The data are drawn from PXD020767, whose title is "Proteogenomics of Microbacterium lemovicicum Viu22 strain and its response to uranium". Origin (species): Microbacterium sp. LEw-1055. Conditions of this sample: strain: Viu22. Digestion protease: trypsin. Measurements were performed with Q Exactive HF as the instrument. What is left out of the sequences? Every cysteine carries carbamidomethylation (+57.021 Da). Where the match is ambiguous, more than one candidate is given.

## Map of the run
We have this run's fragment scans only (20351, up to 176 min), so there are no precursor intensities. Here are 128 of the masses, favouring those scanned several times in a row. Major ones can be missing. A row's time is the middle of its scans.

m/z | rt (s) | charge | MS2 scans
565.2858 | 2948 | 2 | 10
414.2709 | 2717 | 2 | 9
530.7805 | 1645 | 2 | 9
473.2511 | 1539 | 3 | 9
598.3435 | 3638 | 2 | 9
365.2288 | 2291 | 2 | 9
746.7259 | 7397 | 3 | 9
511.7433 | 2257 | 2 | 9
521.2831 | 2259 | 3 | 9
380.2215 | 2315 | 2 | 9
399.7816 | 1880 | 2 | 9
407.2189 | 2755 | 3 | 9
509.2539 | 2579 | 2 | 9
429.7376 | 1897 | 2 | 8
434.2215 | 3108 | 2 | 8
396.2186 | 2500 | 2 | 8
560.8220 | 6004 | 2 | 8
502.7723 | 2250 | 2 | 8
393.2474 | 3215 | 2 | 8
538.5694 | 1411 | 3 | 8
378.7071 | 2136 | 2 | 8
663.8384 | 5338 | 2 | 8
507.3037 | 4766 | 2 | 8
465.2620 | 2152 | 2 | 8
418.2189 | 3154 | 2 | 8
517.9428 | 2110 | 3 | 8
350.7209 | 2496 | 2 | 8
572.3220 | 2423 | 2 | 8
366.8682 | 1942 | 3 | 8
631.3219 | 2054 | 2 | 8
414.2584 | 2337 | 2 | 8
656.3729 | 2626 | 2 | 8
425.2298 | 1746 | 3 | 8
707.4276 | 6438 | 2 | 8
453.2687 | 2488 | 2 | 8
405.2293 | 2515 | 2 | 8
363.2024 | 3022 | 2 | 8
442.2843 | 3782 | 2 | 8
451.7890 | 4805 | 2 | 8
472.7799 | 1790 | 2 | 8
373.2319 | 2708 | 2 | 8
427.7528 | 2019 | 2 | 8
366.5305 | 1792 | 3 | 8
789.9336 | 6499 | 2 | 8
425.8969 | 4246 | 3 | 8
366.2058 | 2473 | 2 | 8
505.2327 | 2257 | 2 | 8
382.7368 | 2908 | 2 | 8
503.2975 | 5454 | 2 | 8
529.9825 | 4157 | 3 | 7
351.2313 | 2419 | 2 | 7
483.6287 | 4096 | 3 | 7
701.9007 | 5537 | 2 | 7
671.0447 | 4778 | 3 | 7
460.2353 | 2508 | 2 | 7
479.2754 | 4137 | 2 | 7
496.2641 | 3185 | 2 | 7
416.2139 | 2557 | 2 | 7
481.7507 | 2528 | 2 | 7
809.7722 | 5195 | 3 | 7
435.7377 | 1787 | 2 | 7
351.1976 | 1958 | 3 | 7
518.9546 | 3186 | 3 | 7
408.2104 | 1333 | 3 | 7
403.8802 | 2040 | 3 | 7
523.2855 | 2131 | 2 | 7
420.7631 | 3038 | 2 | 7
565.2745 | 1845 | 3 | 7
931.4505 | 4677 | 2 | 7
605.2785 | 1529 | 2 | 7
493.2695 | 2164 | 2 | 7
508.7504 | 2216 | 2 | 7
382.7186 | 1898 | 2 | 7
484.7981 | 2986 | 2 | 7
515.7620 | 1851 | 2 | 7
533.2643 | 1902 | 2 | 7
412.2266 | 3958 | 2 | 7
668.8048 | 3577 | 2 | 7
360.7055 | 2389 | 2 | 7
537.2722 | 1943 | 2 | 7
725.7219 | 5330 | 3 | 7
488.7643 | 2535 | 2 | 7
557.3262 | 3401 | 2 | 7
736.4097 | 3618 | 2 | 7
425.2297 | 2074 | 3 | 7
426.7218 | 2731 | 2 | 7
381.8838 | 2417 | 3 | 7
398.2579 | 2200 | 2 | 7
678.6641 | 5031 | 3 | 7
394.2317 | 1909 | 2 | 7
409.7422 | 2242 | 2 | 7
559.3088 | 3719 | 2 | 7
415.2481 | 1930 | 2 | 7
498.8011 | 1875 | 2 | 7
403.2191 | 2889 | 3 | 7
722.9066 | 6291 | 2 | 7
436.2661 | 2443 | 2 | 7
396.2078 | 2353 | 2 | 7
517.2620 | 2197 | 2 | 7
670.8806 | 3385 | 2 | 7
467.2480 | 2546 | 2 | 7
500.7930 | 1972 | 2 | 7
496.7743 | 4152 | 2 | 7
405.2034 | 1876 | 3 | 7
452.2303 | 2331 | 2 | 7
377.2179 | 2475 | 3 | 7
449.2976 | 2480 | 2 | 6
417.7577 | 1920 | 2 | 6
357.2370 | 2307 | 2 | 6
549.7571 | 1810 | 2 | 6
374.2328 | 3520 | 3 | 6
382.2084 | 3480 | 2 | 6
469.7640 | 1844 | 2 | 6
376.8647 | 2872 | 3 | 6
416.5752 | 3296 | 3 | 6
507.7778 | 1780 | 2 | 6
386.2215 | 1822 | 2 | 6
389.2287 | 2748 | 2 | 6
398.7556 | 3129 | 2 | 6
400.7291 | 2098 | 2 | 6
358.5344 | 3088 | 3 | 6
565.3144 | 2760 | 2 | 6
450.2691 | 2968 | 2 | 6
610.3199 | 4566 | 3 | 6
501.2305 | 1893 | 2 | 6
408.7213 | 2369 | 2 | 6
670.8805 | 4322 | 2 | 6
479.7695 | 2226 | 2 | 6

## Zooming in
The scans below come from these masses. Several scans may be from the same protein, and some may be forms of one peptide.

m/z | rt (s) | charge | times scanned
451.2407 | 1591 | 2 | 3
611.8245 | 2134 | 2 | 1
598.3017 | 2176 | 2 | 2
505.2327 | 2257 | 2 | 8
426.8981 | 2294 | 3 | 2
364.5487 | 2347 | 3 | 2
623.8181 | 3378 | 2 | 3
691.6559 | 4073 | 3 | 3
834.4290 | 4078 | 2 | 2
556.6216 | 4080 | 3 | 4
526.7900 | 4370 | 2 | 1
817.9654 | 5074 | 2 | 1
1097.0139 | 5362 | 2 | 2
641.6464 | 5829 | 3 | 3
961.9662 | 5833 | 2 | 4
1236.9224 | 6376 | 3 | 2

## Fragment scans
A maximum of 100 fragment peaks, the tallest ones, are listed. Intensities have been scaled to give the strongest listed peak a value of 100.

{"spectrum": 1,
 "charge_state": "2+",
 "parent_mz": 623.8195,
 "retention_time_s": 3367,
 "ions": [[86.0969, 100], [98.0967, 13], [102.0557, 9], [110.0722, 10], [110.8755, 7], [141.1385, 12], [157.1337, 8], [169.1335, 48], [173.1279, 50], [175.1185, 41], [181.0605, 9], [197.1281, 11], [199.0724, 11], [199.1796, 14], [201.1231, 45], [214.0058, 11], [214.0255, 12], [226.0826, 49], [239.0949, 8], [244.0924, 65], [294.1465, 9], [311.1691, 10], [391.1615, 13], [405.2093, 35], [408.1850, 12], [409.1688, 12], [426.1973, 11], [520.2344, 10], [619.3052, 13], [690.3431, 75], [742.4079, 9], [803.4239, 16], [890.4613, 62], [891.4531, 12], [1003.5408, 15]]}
Fragment annotation: 175.1185 -> y1 +R; 405.2093 -> y3 +TE; 520.2344 -> y4 +D; 619.3052 -> y5 +V; 690.3431 -> y6 +A; 803.4239 -> y7 +I; 890.4613 -> y8 +S; 1003.5408 -> y9 +L; 244.0924 -> b2 +EN; 226.0826 -> b2-H2O; 426.1973 -> b4-H2O; 102.0557 -> a1; 173.1279 -> internal LS-CO; 201.1231 -> internal LS; 86.0969 -> L/I immonium
Peptide candidates:
  ENLSIAVDTER 0.98

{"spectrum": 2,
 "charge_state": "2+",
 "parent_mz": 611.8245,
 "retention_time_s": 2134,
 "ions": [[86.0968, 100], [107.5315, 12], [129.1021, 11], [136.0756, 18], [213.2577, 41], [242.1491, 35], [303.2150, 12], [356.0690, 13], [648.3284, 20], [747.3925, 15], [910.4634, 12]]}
Fragment annotation: 303.2150 -> y2 +RK; 648.3284 -> y5 +TED; 747.3925 -> y6 +V; 910.4634 -> y7 +Y; 242.1491 -> b3 +AGL; 129.1021 -> y1-H2O; 86.0968 -> L/I immonium; 136.0756 -> Y immonium
Peptide candidates:
  AGLAYVTEDRK 0.99

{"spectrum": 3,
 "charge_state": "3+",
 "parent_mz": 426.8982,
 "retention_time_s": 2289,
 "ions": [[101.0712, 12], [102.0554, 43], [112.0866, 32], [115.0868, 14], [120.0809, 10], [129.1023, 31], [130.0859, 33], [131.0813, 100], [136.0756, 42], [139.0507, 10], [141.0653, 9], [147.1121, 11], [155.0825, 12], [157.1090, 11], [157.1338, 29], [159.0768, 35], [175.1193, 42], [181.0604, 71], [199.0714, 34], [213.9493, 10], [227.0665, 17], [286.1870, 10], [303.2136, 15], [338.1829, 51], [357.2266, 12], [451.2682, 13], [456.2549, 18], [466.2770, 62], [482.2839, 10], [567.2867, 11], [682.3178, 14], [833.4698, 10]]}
Fragment annotation: none
Peptide candidates: no confident match

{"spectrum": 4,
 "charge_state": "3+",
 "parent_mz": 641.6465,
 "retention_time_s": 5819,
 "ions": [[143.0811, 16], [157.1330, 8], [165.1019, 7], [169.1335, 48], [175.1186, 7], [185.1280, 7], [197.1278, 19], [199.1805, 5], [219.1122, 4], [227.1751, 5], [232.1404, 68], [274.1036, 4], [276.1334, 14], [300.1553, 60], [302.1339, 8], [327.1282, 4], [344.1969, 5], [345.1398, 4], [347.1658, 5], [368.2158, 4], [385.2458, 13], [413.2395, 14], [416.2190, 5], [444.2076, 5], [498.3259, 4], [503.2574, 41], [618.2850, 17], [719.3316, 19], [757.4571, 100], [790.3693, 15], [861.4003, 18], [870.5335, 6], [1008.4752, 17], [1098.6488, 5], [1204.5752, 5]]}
Fragment annotation: 175.1186 -> y1 +R; 232.1404 -> y2 +G; 347.1658 -> y3 +D; 503.2574 -> y5 +GV; 618.2850 -> y6 +D; 790.3693 -> y8 +AT; 861.4003 -> y9 +A; 1008.4752 -> y10 +F; 1204.5752 -> y12 +PV; 143.0811 -> b2 +AA; 345.1398 -> b4 +SD; 444.2076 -> b5 +V; 719.3316 -> b7 +FQ; 327.1282 -> b4-H2O; 169.1335 -> internal PV-CO; 197.1278 -> internal PV; 219.1122 -> internal FA; 274.1036 -> internal ASD; 276.1334 -> internal FQ; 302.1339 -> internal SDV; 344.1969 -> internal PVF
Peptide candidates:
  AASDVFQPVFAATDGVDGR 0.99
Likely co-fragmented peptide: LADLLPVATLTR/2 at m/z 641.89, with 185.1280 -> b2; 300.1553 -> b3; 413.2395 -> b4; 757.4571 -> y7; 870.5335 -> y8; 1098.6488 -> y10

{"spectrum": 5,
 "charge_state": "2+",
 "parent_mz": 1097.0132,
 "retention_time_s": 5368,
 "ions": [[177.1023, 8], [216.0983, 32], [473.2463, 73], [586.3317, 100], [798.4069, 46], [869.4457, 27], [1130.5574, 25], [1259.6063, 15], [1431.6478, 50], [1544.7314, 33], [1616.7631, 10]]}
Fragment annotation: 473.2463 -> y4; 586.3317 -> y5 +L; 798.4069 -> y7 +PD; 869.4457 -> y8 +A; 1130.5574 -> y11 +GGF; 1259.6063 -> y12 +E; 1431.6478 -> y14 +GD; 1544.7314 -> y15 +L; 216.0983 -> b3 +SAG
Peptide candidates:
  SAGFNTALGDEGGFAPDLPSNR 0.90

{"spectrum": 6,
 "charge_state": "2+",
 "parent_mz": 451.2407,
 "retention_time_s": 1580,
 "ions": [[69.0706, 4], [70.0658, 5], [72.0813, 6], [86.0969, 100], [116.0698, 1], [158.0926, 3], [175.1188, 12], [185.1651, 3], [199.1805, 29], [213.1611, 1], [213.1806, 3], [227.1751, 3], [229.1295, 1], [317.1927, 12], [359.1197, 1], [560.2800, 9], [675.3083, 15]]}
Fragment annotation: 175.1188 -> y1 +R; 317.1927 -> y3 +AA; 560.2800 -> y6 +GAD; 675.3083 -> y7 +D; 227.1751 -> b2 +II; 158.0926 -> y1-NH3; 229.1295 -> y2-NH3; 199.1805 -> a2; 359.1197 -> internal DGAD; 86.0969 -> L/I immonium
Peptide candidates:
  IIDGADAAR 0.99

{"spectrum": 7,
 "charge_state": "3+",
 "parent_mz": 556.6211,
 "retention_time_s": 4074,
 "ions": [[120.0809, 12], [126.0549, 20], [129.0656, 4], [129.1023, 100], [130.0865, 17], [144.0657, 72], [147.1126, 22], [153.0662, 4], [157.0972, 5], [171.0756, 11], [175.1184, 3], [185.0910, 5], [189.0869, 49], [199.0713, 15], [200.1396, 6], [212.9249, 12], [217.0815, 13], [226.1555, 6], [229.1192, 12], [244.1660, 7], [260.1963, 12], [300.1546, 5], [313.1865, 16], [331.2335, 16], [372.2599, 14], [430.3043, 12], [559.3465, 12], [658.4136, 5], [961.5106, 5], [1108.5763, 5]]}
Fragment annotation: 147.1126 -> y1 +K; 260.1963 -> y2 +L; 331.2335 -> y3 +A; 430.3043 -> y4 +V; 559.3465 -> y5 +E; 658.4136 -> y6 +V; 961.5106 -> y9 +DST; 1108.5763 -> y10 +F; 217.0815 -> b2 +DT; 129.1023 -> y1-H2O; 130.0865 -> y1-NH3; 199.0713 -> b2-H2O; 189.0869 -> a2; 300.1546 -> internal EVA; 120.0809 -> F immonium
Peptide candidates:
  DTGSAKFDSTVEVALK 0.99

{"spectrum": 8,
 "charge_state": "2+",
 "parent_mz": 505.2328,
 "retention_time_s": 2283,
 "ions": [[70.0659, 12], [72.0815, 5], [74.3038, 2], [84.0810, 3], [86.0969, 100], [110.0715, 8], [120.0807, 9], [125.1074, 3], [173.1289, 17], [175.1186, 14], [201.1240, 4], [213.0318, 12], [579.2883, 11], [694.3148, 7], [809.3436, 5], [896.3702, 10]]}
Fragment annotation: 175.1186 -> y1 +R; 579.2883 -> y4 +FQE; 694.3148 -> y5 +D; 809.3436 -> y6 +D; 896.3702 -> y7 +S; 201.1240 -> b2 +LS; 173.1289 -> a2; 86.0969 -> L/I immonium; 120.0807 -> F immonium
Peptide candidates:
  LSDDFQER 0.99

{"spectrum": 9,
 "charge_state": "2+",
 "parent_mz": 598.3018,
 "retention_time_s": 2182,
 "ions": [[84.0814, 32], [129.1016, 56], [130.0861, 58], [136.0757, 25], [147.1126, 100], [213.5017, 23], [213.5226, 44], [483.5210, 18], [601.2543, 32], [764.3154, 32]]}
Fragment annotation: 147.1126 -> y1 +K; 601.2543 -> b5; 764.3154 -> b6 +Y; 129.1016 -> y1-H2O; 130.0861 -> y1-NH3; 84.0814 -> K-NH3 immonium; 136.0757 -> Y immonium
Peptide candidates:
  RDDVDYVSVK 0.90

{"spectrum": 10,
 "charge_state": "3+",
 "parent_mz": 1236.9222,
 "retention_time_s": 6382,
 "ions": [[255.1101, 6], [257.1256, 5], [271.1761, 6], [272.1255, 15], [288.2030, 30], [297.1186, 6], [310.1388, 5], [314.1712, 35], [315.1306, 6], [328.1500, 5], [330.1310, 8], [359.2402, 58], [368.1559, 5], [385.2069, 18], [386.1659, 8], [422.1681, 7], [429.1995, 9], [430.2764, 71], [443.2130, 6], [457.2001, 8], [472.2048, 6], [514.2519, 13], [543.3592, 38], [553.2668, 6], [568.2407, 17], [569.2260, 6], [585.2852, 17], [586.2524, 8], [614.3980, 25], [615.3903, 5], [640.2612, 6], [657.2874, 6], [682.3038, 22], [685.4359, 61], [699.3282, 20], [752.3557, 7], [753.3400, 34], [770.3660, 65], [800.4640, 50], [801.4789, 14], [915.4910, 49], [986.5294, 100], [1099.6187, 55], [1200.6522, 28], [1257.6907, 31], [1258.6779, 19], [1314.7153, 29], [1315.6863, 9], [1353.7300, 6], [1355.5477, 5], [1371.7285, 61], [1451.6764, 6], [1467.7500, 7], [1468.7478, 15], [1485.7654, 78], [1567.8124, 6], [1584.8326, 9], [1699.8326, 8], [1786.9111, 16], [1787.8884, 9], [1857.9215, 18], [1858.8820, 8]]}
Fragment annotation: 288.2030 -> y2 +LR; 359.2402 -> y3 +A; 430.2764 -> y4 +A; 543.3592 -> y5 +L; 614.3980 -> y6 +A; 685.4359 -> y7 +A; 800.4640 -> y8 +D; 915.4910 -> y9 +D; 986.5294 -> y10 +A; 1099.6187 -> y11 +L; 1200.6522 -> y12 +T; 1257.6907 -> y13 +G; 1314.7153 -> y14 +G; 1371.7285 -> y15 +G; 1485.7654 -> y16 +N; 1584.8326 -> y17 +V; 1699.8326 -> y18 +D; 1786.9111 -> y19 +S; 1857.9215 -> y20 +A; 314.1712 -> b3 +ALE; 385.2069 -> b4 +A; 514.2519 -> b5 +E; 585.2852 -> b6 +A; 699.3282 -> b7 +N; 770.3660 -> b8 +A; 271.1761 -> y2-NH3; 1353.7300 -> y15-H2O; 1467.7500 -> y16-H2O; 1468.7478 -> y16-NH3; 1567.8124 -> y17-NH3; 682.3038 -> b7-NH3; 752.3557 -> b8-H2O; 753.3400 -> b8-NH3; 257.1256 -> internal ANA; 272.1255 -> internal AEA; 297.1186 -> internal EAN-H2O; 310.1388 -> internal PTE-H2O; 315.1306 -> internal EAN; 328.1500 -> internal PTE; 330.1310 -> internal EAE; 386.1659 -> internal AEAN; 429.1995 -> internal PTET; 443.2130 -> internal LEAE
Peptide candidates:
  ALEAEANAPTETSSASSSFASDVNGGGTLADDAALAALR 0.99

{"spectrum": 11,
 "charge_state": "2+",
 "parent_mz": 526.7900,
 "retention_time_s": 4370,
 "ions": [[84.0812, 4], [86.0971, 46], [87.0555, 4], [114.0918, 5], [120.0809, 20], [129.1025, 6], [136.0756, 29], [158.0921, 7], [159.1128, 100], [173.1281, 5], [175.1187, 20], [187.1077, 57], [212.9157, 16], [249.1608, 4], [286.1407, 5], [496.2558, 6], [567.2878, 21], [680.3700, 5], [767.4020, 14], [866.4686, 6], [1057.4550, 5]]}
Fragment annotation: 175.1187 -> y1 +R; 496.2558 -> y4 +SSF; 567.2878 -> y5 +A; 680.3700 -> y6 +L; 767.4020 -> y7 +S; 866.4686 -> y8 +V; 187.1077 -> b2 +SV; 158.0921 -> y1-NH3; 159.1128 -> a2; 86.0971 -> L/I immonium; 120.0809 -> F immonium
Peptide candidates:
  SVVSLASSFR 0.99

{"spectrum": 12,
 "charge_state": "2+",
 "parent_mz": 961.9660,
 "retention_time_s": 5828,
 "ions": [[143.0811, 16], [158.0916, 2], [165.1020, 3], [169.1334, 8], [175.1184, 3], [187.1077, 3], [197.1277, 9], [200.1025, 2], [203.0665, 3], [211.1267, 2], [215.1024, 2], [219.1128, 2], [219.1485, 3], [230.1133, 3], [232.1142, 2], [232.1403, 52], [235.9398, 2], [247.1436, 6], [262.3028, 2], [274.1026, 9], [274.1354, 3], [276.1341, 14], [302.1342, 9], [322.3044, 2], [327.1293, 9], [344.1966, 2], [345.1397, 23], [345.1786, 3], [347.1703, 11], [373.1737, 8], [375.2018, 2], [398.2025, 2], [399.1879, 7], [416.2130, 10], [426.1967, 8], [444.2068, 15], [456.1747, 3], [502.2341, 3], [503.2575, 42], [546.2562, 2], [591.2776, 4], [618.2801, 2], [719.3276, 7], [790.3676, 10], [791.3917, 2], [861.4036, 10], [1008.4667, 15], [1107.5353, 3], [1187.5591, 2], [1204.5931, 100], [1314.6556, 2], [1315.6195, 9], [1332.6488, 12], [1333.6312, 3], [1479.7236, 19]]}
The same neutral mass as scan 4, at another charge and at about the same time. Shared peaks include scan 4's y1, y2, y3, y5, y6, y8, y9 and y10.
Fragment annotation: 175.1184 -> y1 +R; 232.1403 -> y2 +G; 347.1703 -> y3 +D; 503.2575 -> y5 +GV; 618.2801 -> y6 +D; 790.3676 -> y8 +AT; 861.4036 -> y9 +A; 1008.4667 -> y10 +F; 1107.5353 -> y11 +V; 1332.6488 -> y13 +QP; 1479.7236 -> y14 +F; 143.0811 -> b2 +AA; 230.1133 -> b3 +S; 345.1397 -> b4 +D; 444.2068 -> b5 +V; 591.2776 -> b6 +F; 719.3276 -> b7 +Q; 1204.5931 -> b12; 158.0916 -> y1-NH3; 1314.6556 -> y13-H2O; 1315.6195 -> y13-NH3; 327.1293 -> b4-H2O; 426.1967 -> b5-H2O; 1187.5591 -> b12-NH3; 416.2130 -> a5; 169.1334 -> internal PV-CO; 187.1077 -> internal DV-CO; 197.1277 -> internal PV; 203.0665 -> internal SD; 215.1024 -> internal DV; 219.1128 -> internal FA; 219.1485 -> internal VF-CO; 247.1436 -> internal VF; 274.1026 -> internal ASD; 276.1341 -> internal FQ; 302.1342 -> internal SDV; 344.1966 -> internal PVF; 373.1737 -> internal ASDV; 375.2018 -> internal VFQ
Peptide candidates:
  AASDVFQPVFAATDGVDGR 0.99

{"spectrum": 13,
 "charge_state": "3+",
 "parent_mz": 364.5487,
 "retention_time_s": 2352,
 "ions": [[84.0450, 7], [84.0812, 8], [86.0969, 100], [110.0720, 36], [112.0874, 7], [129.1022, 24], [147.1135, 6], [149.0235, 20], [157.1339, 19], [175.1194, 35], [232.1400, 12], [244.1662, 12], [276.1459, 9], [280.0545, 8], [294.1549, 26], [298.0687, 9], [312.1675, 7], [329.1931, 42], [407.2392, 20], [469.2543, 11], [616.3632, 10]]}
Fragment annotation: 175.1194 -> y1 +R; 232.1400 -> y2 +G; 329.1931 -> y3 +P; 294.1549 -> b3 +GVH; 407.2392 -> b4 +I; 312.1675 -> y3-NH3; 469.2543 -> y5-H2O; 276.1459 -> b3-H2O; 129.1022 -> a2; 86.0969 -> L/I immonium; 110.0720 -> H immonium; 112.0874 -> R-NH3 immonium
Peptide candidates:
  GVHIVVGTPGR 0.99

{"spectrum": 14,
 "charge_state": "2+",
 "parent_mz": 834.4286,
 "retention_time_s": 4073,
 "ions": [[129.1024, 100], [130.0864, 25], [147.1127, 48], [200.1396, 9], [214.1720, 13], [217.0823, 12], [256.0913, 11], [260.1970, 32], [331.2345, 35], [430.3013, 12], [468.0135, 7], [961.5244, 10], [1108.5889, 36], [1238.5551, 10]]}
Same neutral mass as scan 7, in a different charge state and at about the same time. Recurring here: that scan's b2, y1, y2, y3, y4, y9 and y10.
Fragment annotation: 147.1127 -> y1 +K; 260.1970 -> y2 +L; 331.2345 -> y3 +A; 430.3013 -> y4 +V; 961.5244 -> y9; 1108.5889 -> y10 +F; 217.0823 -> b2 +DT; 1238.5551 -> b12; 129.1024 -> y1-H2O; 130.0864 -> y1-NH3; 256.0913 -> b3-H2O; 200.1396 -> internal AK
Peptide candidates:
  DTGSAKFDSTVEVALK 0.90

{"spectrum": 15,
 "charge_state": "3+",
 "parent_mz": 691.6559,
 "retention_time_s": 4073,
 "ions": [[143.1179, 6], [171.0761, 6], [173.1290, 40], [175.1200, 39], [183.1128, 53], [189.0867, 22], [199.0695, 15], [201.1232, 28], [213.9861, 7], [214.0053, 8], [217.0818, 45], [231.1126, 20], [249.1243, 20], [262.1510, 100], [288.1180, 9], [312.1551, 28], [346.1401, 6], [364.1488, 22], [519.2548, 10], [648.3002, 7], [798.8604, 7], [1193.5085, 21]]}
Fragment annotation: 175.1200 -> y1 +R; 262.1510 -> y2 +S; 519.2548 -> y4 +QE; 648.3002 -> y5 +E; 798.8604 -> y14 2+; 201.1232 -> b2 +IS; 1193.5085 -> y10-NH3; 183.1128 -> b2-H2O; 312.1551 -> b3-H2O; 173.1290 -> a2; 189.0867 -> internal SE-CO; 217.0818 -> internal SE; 231.1126 -> internal FT-H2O; 249.1243 -> internal FT; 288.1180 -> internal TDA; 346.1401 -> internal SEF-H2O; 364.1488 -> internal SEF
Peptide candidates:
  ISEFTDAVGDAYREQESR 0.90

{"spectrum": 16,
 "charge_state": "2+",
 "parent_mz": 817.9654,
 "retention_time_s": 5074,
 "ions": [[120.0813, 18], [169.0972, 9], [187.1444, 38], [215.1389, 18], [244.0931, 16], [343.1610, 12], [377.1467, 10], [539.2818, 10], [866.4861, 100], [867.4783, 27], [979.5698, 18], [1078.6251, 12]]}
Fragment annotation: 979.5698 -> y10; 1078.6251 -> y11 +V; 215.1389 -> b2 +TI; 866.4861 -> b8; 539.2818 -> b5-H2O; 187.1444 -> a2; 169.0972 -> internal PA; 244.0931 -> internal DQ; 343.1610 -> internal DQV
Peptide candidates:
  TIDQVVLPAAGLRPNA 0.90

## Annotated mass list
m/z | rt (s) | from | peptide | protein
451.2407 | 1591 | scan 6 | IIDGADAAR | Dihydrolipoamide acetyltransferase component of pyruvate dehydrogenase complex (A0A4Y3QKW4)
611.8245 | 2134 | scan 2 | AGLAYVTEDRK | -
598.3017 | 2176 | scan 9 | RDDVDYVSVK | -
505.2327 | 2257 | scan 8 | LSDDFQER | -
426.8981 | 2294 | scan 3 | unassigned | -
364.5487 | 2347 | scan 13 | GVHIVVGTPGR | -
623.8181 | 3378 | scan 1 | ENLSIAVDTER | a variant or close relative of Dihydrolipoamide acetyltransferase component of pyruvate dehydrogenase complex (A0A4Y3QKW4)
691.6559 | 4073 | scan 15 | ISEFTDAVGDAYREQESR | -
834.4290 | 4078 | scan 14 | DTGSAKFDSTVEVALK | -
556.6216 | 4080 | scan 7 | DTGSAKFDSTVEVALK | -
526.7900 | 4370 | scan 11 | SVVSLASSFR | -
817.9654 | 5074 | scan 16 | TIDQVVLPAAGLRPNA | -
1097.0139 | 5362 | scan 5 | SAGFNTALGDEGGFAPDLPSNR | -
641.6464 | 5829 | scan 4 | AASDVFQPVFAATDGVDGR | -
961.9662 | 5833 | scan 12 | AASDVFQPVFAATDGVDGR | -
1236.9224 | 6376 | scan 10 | ALEAEANAPTETSSASSSFASDVNGGGTLADDAALAALR | -

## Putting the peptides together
- Scans 1 and 6: 2 peptides of Dihydrolipoamide acetyltransferase component of pyruvate dehydrogenase complex (MTE01_15340, A0A4Y3QKW4, Microbacterium testaceum) or of its close relatives.